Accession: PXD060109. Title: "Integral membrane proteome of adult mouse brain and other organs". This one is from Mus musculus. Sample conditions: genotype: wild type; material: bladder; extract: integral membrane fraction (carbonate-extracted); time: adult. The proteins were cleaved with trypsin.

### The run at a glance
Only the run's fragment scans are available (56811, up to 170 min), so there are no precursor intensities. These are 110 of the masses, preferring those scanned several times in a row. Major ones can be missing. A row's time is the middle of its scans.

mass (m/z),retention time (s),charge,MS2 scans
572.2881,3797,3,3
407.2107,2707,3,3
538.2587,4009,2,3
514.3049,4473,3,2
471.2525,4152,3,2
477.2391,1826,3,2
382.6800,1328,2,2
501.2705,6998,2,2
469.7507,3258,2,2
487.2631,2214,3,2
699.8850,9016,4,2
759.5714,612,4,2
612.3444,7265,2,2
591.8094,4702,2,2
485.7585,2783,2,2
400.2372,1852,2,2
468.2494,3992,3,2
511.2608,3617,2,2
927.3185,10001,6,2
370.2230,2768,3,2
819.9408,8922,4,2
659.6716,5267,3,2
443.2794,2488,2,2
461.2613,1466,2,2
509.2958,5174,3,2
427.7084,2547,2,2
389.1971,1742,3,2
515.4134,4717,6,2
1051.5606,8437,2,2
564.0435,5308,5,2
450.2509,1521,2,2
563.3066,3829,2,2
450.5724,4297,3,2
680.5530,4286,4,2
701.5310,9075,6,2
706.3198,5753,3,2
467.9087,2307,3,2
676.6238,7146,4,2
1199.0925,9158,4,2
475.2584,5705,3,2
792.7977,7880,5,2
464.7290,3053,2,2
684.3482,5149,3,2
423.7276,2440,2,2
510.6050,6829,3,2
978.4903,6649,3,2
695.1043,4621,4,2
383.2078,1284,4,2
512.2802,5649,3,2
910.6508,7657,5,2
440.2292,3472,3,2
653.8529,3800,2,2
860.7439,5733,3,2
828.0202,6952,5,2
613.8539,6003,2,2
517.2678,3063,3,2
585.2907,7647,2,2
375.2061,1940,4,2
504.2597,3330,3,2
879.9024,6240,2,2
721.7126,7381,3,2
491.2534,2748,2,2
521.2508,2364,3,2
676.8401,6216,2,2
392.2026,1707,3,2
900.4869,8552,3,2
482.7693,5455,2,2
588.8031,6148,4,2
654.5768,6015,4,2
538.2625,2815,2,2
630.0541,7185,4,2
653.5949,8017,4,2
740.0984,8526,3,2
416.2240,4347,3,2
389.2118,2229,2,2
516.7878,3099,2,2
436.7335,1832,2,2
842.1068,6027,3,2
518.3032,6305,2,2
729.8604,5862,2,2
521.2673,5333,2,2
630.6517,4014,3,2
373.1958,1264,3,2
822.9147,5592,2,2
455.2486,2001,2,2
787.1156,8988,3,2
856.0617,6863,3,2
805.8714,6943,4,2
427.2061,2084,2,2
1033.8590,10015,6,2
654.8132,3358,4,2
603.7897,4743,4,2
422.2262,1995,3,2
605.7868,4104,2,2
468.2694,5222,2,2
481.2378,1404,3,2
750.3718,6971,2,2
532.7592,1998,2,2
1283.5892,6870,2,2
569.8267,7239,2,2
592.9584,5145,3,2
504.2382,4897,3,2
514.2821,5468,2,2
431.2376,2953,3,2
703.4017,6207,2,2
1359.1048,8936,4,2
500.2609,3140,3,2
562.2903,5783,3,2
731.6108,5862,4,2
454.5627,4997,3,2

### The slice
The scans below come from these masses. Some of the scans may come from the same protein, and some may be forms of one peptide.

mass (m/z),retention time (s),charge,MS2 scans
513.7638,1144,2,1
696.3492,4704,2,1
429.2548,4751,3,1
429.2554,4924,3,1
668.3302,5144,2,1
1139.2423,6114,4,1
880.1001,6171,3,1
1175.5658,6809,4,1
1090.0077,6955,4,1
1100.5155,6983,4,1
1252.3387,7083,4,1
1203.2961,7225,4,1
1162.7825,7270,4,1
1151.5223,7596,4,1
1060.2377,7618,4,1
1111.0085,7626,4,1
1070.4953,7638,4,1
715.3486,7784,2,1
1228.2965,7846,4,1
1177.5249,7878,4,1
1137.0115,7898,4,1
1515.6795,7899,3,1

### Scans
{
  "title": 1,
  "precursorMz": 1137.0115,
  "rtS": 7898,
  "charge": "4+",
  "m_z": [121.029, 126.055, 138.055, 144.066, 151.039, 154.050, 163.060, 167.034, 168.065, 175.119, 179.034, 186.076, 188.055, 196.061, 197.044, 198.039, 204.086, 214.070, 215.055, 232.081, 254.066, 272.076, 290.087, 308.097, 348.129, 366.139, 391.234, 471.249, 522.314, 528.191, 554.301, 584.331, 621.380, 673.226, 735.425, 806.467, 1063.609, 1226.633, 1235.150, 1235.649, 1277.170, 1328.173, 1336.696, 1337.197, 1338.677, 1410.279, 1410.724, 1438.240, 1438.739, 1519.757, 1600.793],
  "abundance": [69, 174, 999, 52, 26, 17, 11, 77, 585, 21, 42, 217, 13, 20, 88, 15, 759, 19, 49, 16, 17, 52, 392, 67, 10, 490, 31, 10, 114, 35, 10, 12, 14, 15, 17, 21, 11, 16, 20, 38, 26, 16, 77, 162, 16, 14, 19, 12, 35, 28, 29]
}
Best candidate: LGLSFNSITVMEN(HexNAc4Hex4NeuGc2)GSLANVPHLR selected as M+1 [90%]
From: Decorin (Dcn, P28654)
Peak labels:
* 138.055 = ox HexNAc fragment
* 144.066 = ox HexNAc fragment
* 168.065 = ox HexNAc-2H2O
* 175.119 = y1
* 186.076 = ox HexNAc-H2O
* 204.086 = ox HexNAc
* 290.087 = ox NeuGc-H2O
* 308.097 = ox NeuGc
* 366.139 = ox HexHexNAc
* 522.314 = y4
* 528.191 = ox Hex2HexNAc
* 621.380 = y5
* 735.425 = y6
* 806.467 = y7
* 1063.609 = y10
* 1235.150 = Y0++
* 1235.649 = Y0++ isotope
* 1336.696 = Y1++
* 1337.197 = Y1++ isotope
* 1438.240 = Y2++
* 1438.739 = Y2++ isotope
* 1519.757 = y14-NH3

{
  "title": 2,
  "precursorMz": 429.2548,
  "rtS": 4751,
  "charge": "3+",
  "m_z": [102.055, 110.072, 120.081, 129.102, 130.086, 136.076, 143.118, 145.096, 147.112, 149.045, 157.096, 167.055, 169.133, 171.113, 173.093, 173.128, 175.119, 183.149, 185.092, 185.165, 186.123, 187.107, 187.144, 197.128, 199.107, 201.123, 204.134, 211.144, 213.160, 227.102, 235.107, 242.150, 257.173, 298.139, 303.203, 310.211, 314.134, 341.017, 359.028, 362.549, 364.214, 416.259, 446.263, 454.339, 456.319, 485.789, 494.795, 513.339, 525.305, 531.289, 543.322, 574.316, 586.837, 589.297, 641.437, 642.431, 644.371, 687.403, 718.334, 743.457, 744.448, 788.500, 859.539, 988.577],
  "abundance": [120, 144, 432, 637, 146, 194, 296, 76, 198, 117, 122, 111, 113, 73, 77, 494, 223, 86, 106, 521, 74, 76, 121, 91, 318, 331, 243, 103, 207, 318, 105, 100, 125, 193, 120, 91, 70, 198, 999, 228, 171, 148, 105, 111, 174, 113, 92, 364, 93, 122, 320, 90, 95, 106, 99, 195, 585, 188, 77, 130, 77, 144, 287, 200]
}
Best candidate: not identified

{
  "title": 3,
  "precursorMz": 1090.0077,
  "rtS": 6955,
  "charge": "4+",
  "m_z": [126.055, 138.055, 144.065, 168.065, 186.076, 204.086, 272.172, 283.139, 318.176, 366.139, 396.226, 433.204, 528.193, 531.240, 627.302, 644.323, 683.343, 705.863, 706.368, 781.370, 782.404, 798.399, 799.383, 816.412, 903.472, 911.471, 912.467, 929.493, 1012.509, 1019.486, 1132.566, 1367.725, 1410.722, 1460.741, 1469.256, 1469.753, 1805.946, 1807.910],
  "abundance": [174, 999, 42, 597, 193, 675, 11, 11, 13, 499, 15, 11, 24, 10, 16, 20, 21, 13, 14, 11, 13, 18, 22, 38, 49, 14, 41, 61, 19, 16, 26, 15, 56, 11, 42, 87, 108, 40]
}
Best candidate: ISDTN(HexNAc4Hex5)ITAIPQGLPTSLTEVHLDGNK [90%]
From: Decorin (Dcn, P28654)
Peak labels:
* 138.055 = ox HexNAc fragment
* 144.065 = ox HexNAc fragment
* 168.065 = ox HexNAc-2H2O
* 186.076 = ox HexNAc-H2O
* 204.086 = ox HexNAc
* 283.139 = int. PQG
* 318.176 = y3
* 366.139 = ox HexHexNAc
* 396.226 = int. IPQG
* 433.204 = y4
* 528.193 = ox Hex2HexNAc
* 531.240 = b5
* 627.302 = b6-NH3
* 644.323 = b6
* 683.343 = y6
* 705.863 = y13++
* 706.368 = y13++ isotope
* 782.404 = y7
* 798.399 = b8-H2O
* 799.383 = b8-NH3
* 816.412 = b8
* 903.472 = y17++
* 912.467 = b9-NH3
* 929.493 = b9
* 1012.509 = y9
* 1367.725 = Y0++
* 1410.722 = y13
* 1469.256 = Y1++
* 1469.753 = Y1++ isotope
* 1805.946 = y17

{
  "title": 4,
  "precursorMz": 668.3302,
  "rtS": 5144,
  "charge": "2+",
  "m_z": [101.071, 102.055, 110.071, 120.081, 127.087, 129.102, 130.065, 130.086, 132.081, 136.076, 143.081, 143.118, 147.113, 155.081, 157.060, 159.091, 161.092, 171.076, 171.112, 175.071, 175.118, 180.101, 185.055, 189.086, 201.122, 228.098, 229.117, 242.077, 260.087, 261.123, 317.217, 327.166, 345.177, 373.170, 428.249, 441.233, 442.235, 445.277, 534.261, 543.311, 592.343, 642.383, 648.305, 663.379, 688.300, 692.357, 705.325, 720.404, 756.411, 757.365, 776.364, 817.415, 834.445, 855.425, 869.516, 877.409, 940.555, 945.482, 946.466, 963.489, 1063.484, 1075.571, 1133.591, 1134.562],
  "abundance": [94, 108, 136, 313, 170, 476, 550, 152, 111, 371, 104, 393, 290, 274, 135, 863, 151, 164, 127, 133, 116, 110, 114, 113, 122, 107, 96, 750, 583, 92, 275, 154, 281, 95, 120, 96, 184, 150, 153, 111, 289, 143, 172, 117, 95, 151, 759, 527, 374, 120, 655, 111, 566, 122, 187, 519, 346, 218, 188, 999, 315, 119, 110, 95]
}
Best candidate: N(deam)SGIENGAFQGLK [98%]
From: Decorin (Dcn, P28654)
Peak labels:
* 101.071 = Imm-Q
* 102.055 = Imm-E
* 120.081 = Imm-F
* 129.102 = y1-H2O
* 130.086 = y1-NH3
* 147.113 = y1
* 175.071 = a2
* 185.055 = b2-H2O
* 242.077 = b3-H2O
* 260.087 = b3
* 317.217 = y3
* 345.177 = a4
* 373.170 = b4
* 428.249 = y4-NH3
* 445.277 = y4
* 592.343 = y5
* 663.379 = y6
* 720.404 = y7
* 817.415 = y8-NH3
* 834.445 = y8
* 945.482 = y9-H2O
* 946.466 = y9-NH3
* 963.489 = y9
* 1133.591 = y11

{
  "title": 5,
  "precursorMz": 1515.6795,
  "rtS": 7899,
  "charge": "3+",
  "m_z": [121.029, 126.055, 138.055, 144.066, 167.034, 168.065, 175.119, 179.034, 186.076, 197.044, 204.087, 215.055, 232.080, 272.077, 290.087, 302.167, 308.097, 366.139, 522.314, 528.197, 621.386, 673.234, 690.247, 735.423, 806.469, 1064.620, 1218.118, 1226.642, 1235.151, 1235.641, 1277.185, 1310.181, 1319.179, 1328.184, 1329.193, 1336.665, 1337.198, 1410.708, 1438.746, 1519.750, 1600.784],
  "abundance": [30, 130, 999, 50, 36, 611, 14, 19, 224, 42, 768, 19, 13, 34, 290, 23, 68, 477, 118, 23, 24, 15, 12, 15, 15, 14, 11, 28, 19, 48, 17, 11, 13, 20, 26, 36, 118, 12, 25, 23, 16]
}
Best candidate: no peptide assigned

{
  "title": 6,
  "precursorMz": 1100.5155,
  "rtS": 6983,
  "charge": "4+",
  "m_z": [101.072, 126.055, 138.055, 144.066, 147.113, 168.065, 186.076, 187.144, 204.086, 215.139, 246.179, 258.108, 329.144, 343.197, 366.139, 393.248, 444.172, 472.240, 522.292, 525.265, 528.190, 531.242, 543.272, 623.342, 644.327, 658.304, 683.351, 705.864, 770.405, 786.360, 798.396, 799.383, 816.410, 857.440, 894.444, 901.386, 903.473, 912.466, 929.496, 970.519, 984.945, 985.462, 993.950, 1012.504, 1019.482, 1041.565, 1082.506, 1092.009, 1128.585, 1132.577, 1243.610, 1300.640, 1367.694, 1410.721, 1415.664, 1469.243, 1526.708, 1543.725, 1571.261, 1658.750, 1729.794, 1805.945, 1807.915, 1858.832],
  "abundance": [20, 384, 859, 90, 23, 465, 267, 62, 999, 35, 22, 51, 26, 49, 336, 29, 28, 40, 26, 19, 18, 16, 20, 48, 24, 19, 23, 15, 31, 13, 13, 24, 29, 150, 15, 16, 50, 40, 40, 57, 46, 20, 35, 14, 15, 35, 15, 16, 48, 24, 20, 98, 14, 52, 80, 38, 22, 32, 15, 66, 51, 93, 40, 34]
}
Best candidate: not identified

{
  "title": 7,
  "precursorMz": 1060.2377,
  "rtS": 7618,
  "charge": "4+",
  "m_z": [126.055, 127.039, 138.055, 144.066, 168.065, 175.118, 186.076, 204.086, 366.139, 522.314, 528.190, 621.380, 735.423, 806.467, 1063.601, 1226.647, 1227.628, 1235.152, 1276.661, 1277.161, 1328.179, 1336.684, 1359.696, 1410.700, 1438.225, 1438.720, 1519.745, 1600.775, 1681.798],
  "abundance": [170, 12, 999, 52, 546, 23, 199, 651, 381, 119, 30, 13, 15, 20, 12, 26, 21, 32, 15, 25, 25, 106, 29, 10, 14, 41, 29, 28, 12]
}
Best candidate: LGLSFNSITVMENGSLANVPHLR carrying about 1769 Da of N-glycan of unsettled composition [90%]
From: Decorin (Dcn, P28654)
Peak labels:
* 138.055 = ox HexNAc fragment
* 144.066 = ox HexNAc fragment
* 168.065 = ox HexNAc-2H2O
* 175.118 = y1
* 186.076 = ox HexNAc-H2O
* 204.086 = ox HexNAc
* 366.139 = ox HexHexNAc
* 522.314 = y4
* 528.190 = ox Hex2HexNAc
* 621.380 = y5
* 735.423 = y6
* 806.467 = y7
* 1063.601 = y10
* 1235.152 = Y0++
* 1336.684 = Y1++
* 1438.225 = Y2++
* 1438.720 = Y2++ isotope

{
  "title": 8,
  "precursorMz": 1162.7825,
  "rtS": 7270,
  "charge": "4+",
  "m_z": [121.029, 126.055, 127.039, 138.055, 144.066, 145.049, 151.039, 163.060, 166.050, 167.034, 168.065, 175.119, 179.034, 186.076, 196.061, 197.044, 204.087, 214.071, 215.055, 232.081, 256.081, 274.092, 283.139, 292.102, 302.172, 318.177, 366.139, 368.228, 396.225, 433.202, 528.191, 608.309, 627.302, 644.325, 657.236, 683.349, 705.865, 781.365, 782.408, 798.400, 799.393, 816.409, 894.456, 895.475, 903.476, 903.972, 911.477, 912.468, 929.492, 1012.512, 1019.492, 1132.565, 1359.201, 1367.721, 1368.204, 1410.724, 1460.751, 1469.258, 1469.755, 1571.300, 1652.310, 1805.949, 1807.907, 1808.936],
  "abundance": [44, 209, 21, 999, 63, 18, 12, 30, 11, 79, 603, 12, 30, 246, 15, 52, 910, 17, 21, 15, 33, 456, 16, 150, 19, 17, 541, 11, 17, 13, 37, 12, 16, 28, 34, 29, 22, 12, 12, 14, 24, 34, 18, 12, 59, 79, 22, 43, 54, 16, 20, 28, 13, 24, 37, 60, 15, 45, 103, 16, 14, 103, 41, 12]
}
Best candidate: ISDTN(HexNAc4Hex5NeuAc1)ITAIPQGLPTSLTEVHLDGNK [90%]
From: Decorin (Dcn, P28654)
Peak labels:
* 138.055 = ox HexNAc fragment
* 144.066 = ox HexNAc fragment
* 168.065 = ox HexNAc-2H2O
* 186.076 = ox HexNAc-H2O
* 204.087 = ox HexNAc
* 274.092 = ox NeuAc-H2O
* 283.139 = int. PQG
* 292.102 = ox NeuAc
* 302.172 = int. TSL
* 318.177 = y3
* 366.139 = ox HexHexNAc
* 396.225 = int. IPQG
* 433.202 = y4
* 528.191 = ox Hex2HexNAc
* 627.302 = b6-NH3
* 644.325 = b6
* 657.236 = ox HexHexNAcNeuAc
* 683.349 = y6
* 705.865 = y13++
* 782.408 = y7
* 798.400 = b8-H2O
* 799.393 = b8-NH3
* 816.409 = b8
* 894.456 = y17-H2O++
* 903.476 = y17++
* 903.972 = y17++ isotope
* 911.477 = b9-H2O
* 912.468 = b9-NH3
* 929.492 = b9
* 1012.512 = y9
* 1367.721 = Y0++
* 1410.724 = y13
* 1469.258 = Y1++
* 1469.755 = Y1++ isotope
* 1805.949 = y17

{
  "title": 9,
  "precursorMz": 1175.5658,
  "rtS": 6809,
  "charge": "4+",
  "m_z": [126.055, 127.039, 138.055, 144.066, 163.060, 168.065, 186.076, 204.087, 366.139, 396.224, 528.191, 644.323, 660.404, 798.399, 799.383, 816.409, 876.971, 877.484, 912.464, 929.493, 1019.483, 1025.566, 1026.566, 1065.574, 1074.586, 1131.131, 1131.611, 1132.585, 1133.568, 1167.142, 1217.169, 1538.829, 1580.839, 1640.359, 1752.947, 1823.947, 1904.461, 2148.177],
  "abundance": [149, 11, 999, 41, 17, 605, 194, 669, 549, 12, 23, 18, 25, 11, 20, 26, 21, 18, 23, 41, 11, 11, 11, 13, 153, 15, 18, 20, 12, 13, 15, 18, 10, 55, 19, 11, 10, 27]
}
Best candidate: ISDTN(HexNAc4Hex5)ITAIPQGLPTSLTEVHLDGNKITK [90%]
From: Decorin (Dcn, P28654)
Peak labels:
* 138.055 = ox HexNAc fragment
* 144.066 = ox HexNAc fragment
* 168.065 = ox HexNAc-2H2O
* 186.076 = ox HexNAc-H2O
* 204.087 = ox HexNAc
* 366.139 = ox HexHexNAc
* 396.224 = int. IPQG
* 528.191 = ox Hex2HexNAc
* 644.323 = b6
* 660.404 = y6
* 798.399 = b8-H2O
* 799.383 = b8-NH3
* 816.409 = b8
* 876.971 = y16++
* 912.464 = b9-NH3
* 929.493 = b9
* 1025.566 = y9
* 1026.566 = y9 isotope
* 1065.574 = y20-H2O++
* 1074.586 = y20++
* 1131.131 = y21++
* 1217.169 = y23++
* 1538.829 = Y0++
* 1640.359 = Y1++
* 1752.947 = y16
* 2148.177 = y20

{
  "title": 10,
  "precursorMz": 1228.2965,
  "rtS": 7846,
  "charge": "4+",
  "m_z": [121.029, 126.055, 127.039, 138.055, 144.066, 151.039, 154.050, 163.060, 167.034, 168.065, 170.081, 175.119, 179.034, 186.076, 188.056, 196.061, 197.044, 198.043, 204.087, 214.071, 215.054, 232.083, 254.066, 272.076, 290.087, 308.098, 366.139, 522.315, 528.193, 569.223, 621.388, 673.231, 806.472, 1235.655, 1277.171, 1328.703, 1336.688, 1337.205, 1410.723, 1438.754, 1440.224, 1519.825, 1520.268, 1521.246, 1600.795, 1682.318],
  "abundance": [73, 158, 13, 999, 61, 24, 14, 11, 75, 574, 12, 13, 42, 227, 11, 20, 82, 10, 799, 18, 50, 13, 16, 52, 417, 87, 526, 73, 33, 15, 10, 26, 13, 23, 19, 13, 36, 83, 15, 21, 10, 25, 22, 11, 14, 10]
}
Best candidate: no peptide assigned

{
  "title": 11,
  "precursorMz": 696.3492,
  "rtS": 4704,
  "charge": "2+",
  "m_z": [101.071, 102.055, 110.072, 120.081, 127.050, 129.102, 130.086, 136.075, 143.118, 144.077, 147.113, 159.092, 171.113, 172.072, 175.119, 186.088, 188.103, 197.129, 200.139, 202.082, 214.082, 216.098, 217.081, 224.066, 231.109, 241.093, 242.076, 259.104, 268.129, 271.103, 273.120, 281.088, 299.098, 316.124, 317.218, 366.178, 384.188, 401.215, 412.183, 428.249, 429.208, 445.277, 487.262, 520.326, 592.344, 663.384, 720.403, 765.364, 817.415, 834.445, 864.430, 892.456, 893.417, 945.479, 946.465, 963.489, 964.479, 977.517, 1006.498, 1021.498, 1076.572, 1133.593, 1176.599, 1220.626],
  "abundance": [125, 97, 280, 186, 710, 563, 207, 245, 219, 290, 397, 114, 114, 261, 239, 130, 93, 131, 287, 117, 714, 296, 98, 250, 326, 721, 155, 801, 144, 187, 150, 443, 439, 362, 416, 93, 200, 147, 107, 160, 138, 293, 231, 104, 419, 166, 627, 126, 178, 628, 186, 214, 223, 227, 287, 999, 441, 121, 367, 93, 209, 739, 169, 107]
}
Relative to scan 4, this peptide measures about 56.04 Da heavier. Shared peaks include scan 4's y3, y4, y5, y6, y7, y8, y9 and y11. Moved by the same mass: that scan's b3 to 316.124, b4 to 429.208.
Best candidate: (cam)-NSGIENGAFQGLK [80%]; other [20%]
From: Decorin (Dcn, P28654), if the peptide is right
Peak labels:
* 101.071 = Imm-Q
* 102.055 = Imm-E
* 120.081 = Imm-F
* 129.102 = y1-H2O
* 130.086 = y1-NH3
* 143.118 = int. GI-CO
* 144.077 = a1
* 147.113 = y1
* 171.113 = int. GI
* 172.072 = b1
* 186.088 = int. QG
* 231.109 = a2
* 241.093 = b2-H2O
* 242.076 = b2-NH3
* 259.104 = b2
* 299.098 = b3-NH3
* 316.124 = b3
* 317.218 = y3
* 401.215 = a4
* 412.183 = b4-NH3
* 428.249 = y4-NH3
* 429.208 = b4
* 445.277 = y4
* 592.344 = y5
* 663.384 = y6
* 720.403 = y7
* 817.415 = y8-NH3
* 834.445 = y8
* 945.479 = y9-H2O
* 946.465 = y9-NH3
* 963.489 = y9
* 1076.572 = y10
* 1133.593 = y11
* 1220.626 = y12

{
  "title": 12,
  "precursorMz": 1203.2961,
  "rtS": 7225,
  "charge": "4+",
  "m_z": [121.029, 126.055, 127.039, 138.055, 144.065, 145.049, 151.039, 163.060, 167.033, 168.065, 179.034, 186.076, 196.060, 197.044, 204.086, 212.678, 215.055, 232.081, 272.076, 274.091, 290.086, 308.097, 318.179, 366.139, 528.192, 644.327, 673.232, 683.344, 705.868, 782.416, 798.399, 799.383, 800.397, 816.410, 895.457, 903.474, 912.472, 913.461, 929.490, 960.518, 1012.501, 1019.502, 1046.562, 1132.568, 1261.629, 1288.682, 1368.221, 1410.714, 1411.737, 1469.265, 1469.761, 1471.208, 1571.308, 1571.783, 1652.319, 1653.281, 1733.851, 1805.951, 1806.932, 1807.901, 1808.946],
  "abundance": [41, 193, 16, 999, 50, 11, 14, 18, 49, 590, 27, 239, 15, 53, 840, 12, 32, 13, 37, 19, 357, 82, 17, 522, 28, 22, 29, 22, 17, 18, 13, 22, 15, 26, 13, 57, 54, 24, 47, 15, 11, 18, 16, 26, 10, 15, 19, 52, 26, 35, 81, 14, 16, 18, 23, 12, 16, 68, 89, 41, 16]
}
Best candidate: none found

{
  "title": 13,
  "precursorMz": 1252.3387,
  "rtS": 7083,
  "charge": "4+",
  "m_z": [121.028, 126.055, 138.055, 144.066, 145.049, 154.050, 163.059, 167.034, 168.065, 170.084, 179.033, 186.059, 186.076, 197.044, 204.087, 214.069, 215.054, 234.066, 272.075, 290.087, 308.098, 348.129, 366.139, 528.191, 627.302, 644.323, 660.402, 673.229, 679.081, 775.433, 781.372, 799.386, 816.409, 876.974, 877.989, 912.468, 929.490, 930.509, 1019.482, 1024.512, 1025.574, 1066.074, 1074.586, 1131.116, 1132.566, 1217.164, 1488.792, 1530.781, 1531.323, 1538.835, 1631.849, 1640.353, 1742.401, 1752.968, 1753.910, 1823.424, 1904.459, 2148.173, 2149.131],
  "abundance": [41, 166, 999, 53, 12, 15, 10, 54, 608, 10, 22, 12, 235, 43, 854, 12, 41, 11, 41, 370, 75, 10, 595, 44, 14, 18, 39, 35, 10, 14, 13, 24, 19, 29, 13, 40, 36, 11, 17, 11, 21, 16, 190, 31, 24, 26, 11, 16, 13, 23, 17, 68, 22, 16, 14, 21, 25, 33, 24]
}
Best candidate: ISDTN(HexNAc4Hex5NeuGc1)ITAIPQGLPTSLTEVHLDGNKITK [90%]
From: Decorin (Dcn, P28654)
Peak labels:
* 138.055 = ox HexNAc fragment
* 144.066 = ox HexNAc fragment
* 168.065 = ox HexNAc-2H2O
* 186.076 = ox HexNAc-H2O
* 204.087 = ox HexNAc
* 290.087 = ox NeuGc-H2O
* 308.098 = ox NeuGc
* 366.139 = ox HexHexNAc
* 528.191 = ox Hex2HexNAc
* 627.302 = b6-NH3
* 644.323 = b6
* 660.402 = y6
* 775.433 = y7
* 799.386 = b8-NH3
* 816.409 = b8
* 876.974 = y16++
* 912.468 = b9-NH3
* 929.490 = b9
* 1025.574 = y9
* 1066.074 = y20-NH3++
* 1074.586 = y20++
* 1131.116 = y21++
* 1217.164 = y23++
* 1538.835 = Y0++
* 1640.353 = Y1++
* 1752.968 = y16
* 2148.173 = y20

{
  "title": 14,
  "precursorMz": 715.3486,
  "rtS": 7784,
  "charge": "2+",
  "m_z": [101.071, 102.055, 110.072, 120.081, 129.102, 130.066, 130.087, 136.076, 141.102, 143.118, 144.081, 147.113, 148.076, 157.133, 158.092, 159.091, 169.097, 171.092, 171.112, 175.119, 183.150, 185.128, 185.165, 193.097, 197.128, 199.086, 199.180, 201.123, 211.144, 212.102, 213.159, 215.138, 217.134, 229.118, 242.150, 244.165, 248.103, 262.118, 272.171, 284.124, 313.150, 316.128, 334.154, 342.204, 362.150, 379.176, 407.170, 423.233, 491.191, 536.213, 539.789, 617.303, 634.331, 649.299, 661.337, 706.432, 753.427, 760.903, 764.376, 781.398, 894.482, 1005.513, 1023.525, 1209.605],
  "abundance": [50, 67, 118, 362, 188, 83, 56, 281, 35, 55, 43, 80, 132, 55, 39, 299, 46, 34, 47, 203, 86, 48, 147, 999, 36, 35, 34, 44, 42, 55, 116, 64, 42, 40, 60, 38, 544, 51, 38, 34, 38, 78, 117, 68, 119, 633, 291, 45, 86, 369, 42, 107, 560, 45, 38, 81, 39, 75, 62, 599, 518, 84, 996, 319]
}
Best candidate: (cam)-YWEIFPNTFR [85%]; other [15%]
From: Decorin (Dcn, P28654)
Peak labels:
* 102.055 = Imm-E
* 120.081 = Imm-F
* 136.076 = Imm-Y
* 158.092 = y1-NH3
* 159.091 = Imm-W
* 175.119 = y1
* 193.097 = a1
* 212.102 = int. PN
* 313.150 = int. PNT
* 316.128 = int. WE
* 379.176 = a2
* 407.170 = b2
* 423.233 = y3
* 536.213 = b3
* 617.303 = y5-NH3
* 634.331 = y5
* 649.299 = b4
* 764.376 = y6-NH3
* 781.398 = y6
* 894.482 = y7
* 1005.513 = y8-H2O
* 1023.525 = y8
* 1209.605 = y9

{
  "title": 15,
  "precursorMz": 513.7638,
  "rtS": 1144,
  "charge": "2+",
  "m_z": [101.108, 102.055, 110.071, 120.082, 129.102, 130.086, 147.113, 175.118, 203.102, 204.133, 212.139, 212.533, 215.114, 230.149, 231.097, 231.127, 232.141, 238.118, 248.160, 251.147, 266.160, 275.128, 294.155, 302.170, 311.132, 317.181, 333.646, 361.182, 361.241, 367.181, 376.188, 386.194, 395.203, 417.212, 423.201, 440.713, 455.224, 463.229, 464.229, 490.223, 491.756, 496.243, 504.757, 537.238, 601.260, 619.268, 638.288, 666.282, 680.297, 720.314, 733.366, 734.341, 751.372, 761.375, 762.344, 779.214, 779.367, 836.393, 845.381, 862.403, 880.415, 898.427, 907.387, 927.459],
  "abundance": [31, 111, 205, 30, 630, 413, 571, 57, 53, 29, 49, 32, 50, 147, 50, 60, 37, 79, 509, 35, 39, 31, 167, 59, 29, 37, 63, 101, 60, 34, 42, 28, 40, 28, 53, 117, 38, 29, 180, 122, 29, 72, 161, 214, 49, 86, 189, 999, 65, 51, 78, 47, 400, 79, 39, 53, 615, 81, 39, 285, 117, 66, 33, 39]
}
Best candidate: VH(cam)ENEITK [90%]
From: Decorin (Dcn, P28654)
Peak labels:
* 101.108 = Imm-K
* 102.055 = Imm-E
* 110.071 = Imm-H
* 129.102 = y1-H2O
* 130.086 = y1-NH3
* 147.113 = y1
* 230.149 = y2-H2O
* 248.160 = y2
* 266.160 = a2
* 294.155 = b2
* 333.646 = b5++
* 361.241 = y3
* 395.203 = a3
* 423.201 = b3
* 440.713 = b7++
* 455.224 = y7-H2O++
* 464.229 = y7++
* 504.757 = precursor-H2O++
* 537.238 = b4
* 638.288 = a5
* 666.282 = b5
* 733.366 = y6
* 751.372 = a6
* 762.344 = b6-NH3
* 779.367 = b6
* 862.403 = b7-H2O
* 880.415 = b7
* 927.459 = y7

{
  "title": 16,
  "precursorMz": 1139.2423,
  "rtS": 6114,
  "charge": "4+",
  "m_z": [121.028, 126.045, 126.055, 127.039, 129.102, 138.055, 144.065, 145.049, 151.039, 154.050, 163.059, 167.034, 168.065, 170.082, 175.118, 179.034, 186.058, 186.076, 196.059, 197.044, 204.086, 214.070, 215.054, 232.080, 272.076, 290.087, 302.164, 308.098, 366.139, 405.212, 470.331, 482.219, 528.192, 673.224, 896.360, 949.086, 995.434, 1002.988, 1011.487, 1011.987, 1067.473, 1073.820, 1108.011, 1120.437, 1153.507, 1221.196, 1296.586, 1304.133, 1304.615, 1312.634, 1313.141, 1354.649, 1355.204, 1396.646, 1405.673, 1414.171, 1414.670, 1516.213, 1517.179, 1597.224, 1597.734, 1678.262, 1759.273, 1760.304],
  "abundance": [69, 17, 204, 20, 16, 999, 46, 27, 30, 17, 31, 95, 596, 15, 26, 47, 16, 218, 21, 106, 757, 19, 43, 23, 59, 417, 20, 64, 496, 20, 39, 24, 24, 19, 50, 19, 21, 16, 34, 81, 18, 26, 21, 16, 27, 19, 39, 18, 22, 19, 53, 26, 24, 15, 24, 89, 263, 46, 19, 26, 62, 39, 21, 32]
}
Best candidate: YIQVVYLHNNN(HexNAc4Hex5NeuGc1)ISAVGQNDFC(cam)R [90%]
From: Decorin (Dcn, P28654)
Peak labels:
* 138.055 = ox HexNAc fragment
* 144.065 = ox HexNAc fragment
* 168.065 = ox HexNAc-2H2O
* 175.118 = y1
* 186.076 = ox HexNAc-H2O
* 204.086 = ox HexNAc
* 290.087 = ox NeuGc-H2O
* 308.098 = ox NeuGc
* 366.139 = ox HexHexNAc
* 405.212 = b3
* 482.219 = y3
* 528.192 = ox Hex2HexNAc
* 896.360 = y7
* 995.434 = y8
* 1153.507 = y10
* 1312.634 = Y0++
* 1313.141 = Y0++ isotope
* 1414.171 = Y1++
* 1414.670 = Y1++ isotope

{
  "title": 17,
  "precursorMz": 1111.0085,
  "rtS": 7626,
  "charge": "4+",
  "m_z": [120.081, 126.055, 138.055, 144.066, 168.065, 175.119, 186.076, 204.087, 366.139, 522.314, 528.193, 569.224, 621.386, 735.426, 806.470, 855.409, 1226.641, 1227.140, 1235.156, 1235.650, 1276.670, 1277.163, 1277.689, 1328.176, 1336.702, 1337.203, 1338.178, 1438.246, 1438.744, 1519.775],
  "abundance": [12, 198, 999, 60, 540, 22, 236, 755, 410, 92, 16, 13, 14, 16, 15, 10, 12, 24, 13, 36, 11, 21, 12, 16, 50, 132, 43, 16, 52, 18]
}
Best candidate: LGLSFNSITVMENGSLANVPHLR with an N-glycan of about 1972 Da, composition not settled [90%]
From: Decorin (Dcn, P28654)
Peak labels:
* 120.081 = Imm-F
* 138.055 = ox HexNAc fragment
* 144.066 = ox HexNAc fragment
* 168.065 = ox HexNAc-2H2O
* 175.119 = y1
* 186.076 = ox HexNAc-H2O
* 204.087 = ox HexNAc
* 366.139 = ox HexHexNAc
* 522.314 = y4
* 528.193 = ox Hex2HexNAc
* 621.386 = y5
* 735.426 = y6
* 806.470 = y7
* 1235.156 = Y0++
* 1235.650 = Y0++ isotope
* 1336.702 = Y1++
* 1337.203 = Y1++ isotope
* 1438.246 = Y2++
* 1438.744 = Y2++ isotope
* 1519.775 = y14-NH3

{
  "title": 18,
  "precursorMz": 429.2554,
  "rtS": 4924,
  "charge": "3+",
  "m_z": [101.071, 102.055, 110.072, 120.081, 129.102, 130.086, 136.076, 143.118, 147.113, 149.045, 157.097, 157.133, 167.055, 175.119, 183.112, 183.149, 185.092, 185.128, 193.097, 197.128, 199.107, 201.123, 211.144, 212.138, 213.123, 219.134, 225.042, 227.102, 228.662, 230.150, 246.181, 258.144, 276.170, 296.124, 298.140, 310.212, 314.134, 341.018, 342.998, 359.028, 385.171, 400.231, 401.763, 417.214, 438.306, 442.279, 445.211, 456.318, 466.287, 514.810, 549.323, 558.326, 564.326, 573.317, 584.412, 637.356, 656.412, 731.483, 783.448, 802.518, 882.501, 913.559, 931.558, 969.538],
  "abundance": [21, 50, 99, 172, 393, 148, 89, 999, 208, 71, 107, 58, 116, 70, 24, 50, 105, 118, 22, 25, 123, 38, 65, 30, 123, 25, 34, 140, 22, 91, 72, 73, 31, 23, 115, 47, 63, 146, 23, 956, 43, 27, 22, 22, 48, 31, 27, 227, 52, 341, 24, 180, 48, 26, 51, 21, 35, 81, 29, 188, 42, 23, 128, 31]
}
Best candidate: (cam)-ISPEAFKPLVK [80%]; other [20%]
From: Decorin (Dcn, P28654), if the peptide is right
Peak labels:
* 102.055 = Imm-E
* 120.081 = Imm-F
* 129.102 = y1-H2O
* 130.086 = y1-NH3
* 143.118 = a1
* 147.113 = y1
* 157.097 = int. SP-CO
* 183.149 = int. PL-CO
* 185.092 = int. SP
* 199.107 = int. PE-CO
* 211.144 = int. PL
* 227.102 = int. PE
* 228.662 = y4++
* 230.150 = a2
* 246.181 = y2
* 258.144 = b2
* 276.170 = int. FK
* 296.124 = int. SPE-H2O
* 298.140 = int. PEA
* 310.212 = int. PLV
* 314.134 = int. SPE
* 385.171 = int. SPEA
* 401.763 = y7++
* 438.306 = y4-H2O
* 445.211 = int. PEAF
* 456.318 = y4
* 466.287 = y8++
* 514.810 = y9++
* 549.323 = y10-H2O++
* 558.326 = y10++
* 584.412 = y5
* 731.483 = y6
* 802.518 = y7
* 931.558 = y8

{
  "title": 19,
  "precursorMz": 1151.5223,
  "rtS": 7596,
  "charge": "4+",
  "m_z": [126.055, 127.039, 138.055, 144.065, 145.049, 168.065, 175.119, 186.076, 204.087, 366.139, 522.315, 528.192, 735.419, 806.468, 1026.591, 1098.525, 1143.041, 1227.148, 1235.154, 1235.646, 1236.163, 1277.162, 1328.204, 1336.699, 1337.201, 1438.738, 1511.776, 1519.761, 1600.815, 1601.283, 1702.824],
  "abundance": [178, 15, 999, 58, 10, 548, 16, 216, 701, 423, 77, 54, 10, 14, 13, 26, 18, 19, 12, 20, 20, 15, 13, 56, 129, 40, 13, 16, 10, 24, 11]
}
Best candidate: unassigned

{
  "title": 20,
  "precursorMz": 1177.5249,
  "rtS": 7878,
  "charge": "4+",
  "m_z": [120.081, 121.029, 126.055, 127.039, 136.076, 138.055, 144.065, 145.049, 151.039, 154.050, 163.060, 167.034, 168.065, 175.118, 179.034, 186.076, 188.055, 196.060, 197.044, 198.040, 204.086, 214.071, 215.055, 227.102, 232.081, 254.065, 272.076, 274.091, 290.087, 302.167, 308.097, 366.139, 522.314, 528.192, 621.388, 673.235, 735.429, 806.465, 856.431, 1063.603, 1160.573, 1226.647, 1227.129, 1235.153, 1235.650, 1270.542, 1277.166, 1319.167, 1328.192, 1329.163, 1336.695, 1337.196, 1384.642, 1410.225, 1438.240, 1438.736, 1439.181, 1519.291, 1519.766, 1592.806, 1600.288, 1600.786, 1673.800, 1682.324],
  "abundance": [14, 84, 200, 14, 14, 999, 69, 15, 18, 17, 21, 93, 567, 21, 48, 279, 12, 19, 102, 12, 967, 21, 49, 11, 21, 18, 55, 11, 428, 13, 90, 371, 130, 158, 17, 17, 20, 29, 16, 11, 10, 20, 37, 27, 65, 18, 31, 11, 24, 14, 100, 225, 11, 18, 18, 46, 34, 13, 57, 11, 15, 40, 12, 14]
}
Best candidate: LGLSFNSITVMEN(HexNAc4Hex5NeuGc2)GSLANVPHLR selected as M+1 [90%]
From: Decorin (Dcn, P28654)
Peak labels:
* 120.081 = Imm-F
* 138.055 = ox HexNAc fragment
* 144.065 = ox HexNAc fragment
* 168.065 = ox HexNAc-2H2O
* 175.118 = y1
* 186.076 = ox HexNAc-H2O
* 204.086 = ox HexNAc
* 290.087 = ox NeuGc-H2O
* 308.097 = ox NeuGc
* 366.139 = ox HexHexNAc
* 522.314 = y4
* 528.192 = ox Hex2HexNAc
* 621.388 = y5
* 735.429 = y6
* 806.465 = y7
* 1063.603 = y10
* 1235.153 = Y0++
* 1235.650 = Y0++ isotope
* 1336.695 = Y1++
* 1337.196 = Y1++ isotope
* 1438.240 = Y2++
* 1438.736 = Y2++ isotope
* 1519.766 = y14-NH3
* 1600.288 = Y4++
* 1600.786 = Y4++ isotope

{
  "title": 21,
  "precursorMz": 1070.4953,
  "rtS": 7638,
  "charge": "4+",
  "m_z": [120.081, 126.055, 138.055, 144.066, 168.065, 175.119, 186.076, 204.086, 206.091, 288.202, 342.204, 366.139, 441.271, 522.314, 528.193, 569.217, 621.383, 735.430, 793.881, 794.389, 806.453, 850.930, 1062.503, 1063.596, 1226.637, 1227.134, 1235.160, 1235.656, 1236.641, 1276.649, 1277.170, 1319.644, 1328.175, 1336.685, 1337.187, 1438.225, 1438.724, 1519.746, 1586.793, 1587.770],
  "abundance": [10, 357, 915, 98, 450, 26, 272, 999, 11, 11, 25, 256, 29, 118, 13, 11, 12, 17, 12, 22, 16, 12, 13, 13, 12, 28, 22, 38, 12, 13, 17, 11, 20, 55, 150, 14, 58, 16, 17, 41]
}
Best candidate: LGLSFNSITVMENGSLANVPHLR with an N-glycan of about 1810 Da, composition not settled [90%]
From: Decorin (Dcn, P28654)
Peak labels:
* 120.081 = Imm-F
* 138.055 = ox HexNAc fragment
* 144.066 = ox HexNAc fragment
* 168.065 = ox HexNAc-2H2O
* 175.119 = y1
* 186.076 = ox HexNAc-H2O
* 204.086 = ox HexNAc
* 288.202 = y2
* 366.139 = ox HexHexNAc
* 522.314 = y4
* 528.193 = ox Hex2HexNAc
* 621.383 = y5
* 735.430 = y6
* 806.453 = y7
* 1063.596 = y10
* 1235.160 = Y0++
* 1235.656 = Y0++ isotope
* 1336.685 = Y1++
* 1337.187 = Y1++ isotope
* 1438.225 = Y2++
* 1519.746 = y14-NH3

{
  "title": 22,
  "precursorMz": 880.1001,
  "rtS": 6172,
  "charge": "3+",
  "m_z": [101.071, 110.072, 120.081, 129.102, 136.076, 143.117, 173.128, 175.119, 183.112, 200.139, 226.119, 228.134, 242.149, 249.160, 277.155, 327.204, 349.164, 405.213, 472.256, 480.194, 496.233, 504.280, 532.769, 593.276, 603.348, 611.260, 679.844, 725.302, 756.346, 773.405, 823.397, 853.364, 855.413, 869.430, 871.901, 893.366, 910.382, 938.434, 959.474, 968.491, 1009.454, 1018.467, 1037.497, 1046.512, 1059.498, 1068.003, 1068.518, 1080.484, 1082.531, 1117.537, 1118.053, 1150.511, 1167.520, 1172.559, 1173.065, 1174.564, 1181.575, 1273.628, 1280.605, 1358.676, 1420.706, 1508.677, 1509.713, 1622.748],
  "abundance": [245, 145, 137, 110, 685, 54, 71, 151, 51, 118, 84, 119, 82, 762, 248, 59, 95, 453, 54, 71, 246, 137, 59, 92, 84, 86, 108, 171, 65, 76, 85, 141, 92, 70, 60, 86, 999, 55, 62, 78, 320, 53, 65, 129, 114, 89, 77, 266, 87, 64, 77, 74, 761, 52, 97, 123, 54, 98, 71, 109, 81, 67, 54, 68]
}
Best candidate: YIQVVYLHNNNISAVGQNDFC(pam)R [90%]
From: Decorin (Dcn, P28654)
Peak labels:
* 101.071 = Imm-Q
* 110.072 = Imm-H
* 120.081 = Imm-F
* 136.076 = Imm-Y
* 175.119 = y1
* 200.139 = int. QV-CO
* 228.134 = int. QV
* 242.149 = int. IQ
* 249.160 = a2
* 277.155 = b2
* 327.204 = int. QVV
* 349.164 = y2
* 405.213 = b3
* 480.194 = int. HNNN
* 496.233 = y3
* 504.280 = b4
* 603.348 = b5
* 611.260 = y4
* 679.844 = b11++
* 725.302 = y5
* 853.364 = y6
* 893.366 = y7-NH3
* 910.382 = y7
* 1009.454 = y8
* 1018.467 = y17++
* 1059.498 = y18-NH3++
* 1068.003 = y18++
* 1080.484 = y9
* 1117.537 = y19++
* 1150.511 = y10-NH3
* 1167.520 = y10
* 1172.559 = y20-H2O++
* 1173.065 = y20-NH3++
* 1181.575 = y20++
* 1280.605 = y11
* 1358.676 = b11
* 1508.677 = y13
* 1622.748 = y14

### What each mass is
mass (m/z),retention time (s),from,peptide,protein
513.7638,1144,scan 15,VH(cam)ENEITK,Dcn
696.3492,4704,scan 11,(cam)-NSGIENGAFQGLK (uncertain),"Dcn, if the peptide is right"
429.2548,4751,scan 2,unknown,-
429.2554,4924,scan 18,(cam)-ISPEAFKPLVK (uncertain),"Dcn, if the peptide is right"
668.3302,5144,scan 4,N(deam)SGIENGAFQGLK,Dcn
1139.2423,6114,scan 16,YIQVVYLHNNN(HexNAc4Hex5NeuGc1)ISAVGQNDFC(cam)R,Dcn
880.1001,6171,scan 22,YIQVVYLHNNNISAVGQNDFC(pam)R,Dcn
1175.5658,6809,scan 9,ISDTN(HexNAc4Hex5)ITAIPQGLPTSLTEVHLDGNKITK,Dcn
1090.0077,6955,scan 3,ISDTN(HexNAc4Hex5)ITAIPQGLPTSLTEVHLDGNK,Dcn
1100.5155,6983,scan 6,unknown,-
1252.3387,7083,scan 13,ISDTN(HexNAc4Hex5NeuGc1)ITAIPQGLPTSLTEVHLDGNKITK,Dcn
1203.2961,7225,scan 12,unknown,-
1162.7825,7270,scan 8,ISDTN(HexNAc4Hex5NeuAc1)ITAIPQGLPTSLTEVHLDGNK,Dcn
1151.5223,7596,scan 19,unknown,-
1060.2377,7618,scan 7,LGLSFNSITVMENGSLANVPHLR plus an N-glycan near 1769 Da; its composition is open,Dcn
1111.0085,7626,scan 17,LGLSFNSITVMENGSLANVPHLR carrying about 1972 Da of N-glycan of unsettled composition,Dcn
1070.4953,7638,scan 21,LGLSFNSITVMENGSLANVPHLR plus an N-glycan near 1810 Da; its composition is open,Dcn
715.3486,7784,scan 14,(cam)-YWEIFPNTFR,Dcn
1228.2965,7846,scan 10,unknown,-
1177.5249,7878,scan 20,LGLSFNSITVMEN(HexNAc4Hex5NeuGc2)GSLANVPHLR selected as M+1,Dcn
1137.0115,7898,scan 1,LGLSFNSITVMEN(HexNAc4Hex4NeuGc2)GSLANVPHLR selected as M+1,Dcn
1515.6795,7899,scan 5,unknown,-

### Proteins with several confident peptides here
- Scans 1, 3, 4, 7, 8, 9, 13, 14, 15, 16, 17, 20, 21 and 22: 7 peptides of Decorin (Dcn, P28654). These scans cover residues 152-159, 183-195, 202-230, 245-267, 288-309 and 331-340 of its 354 residues. Scans 11 and 18 may belong here too.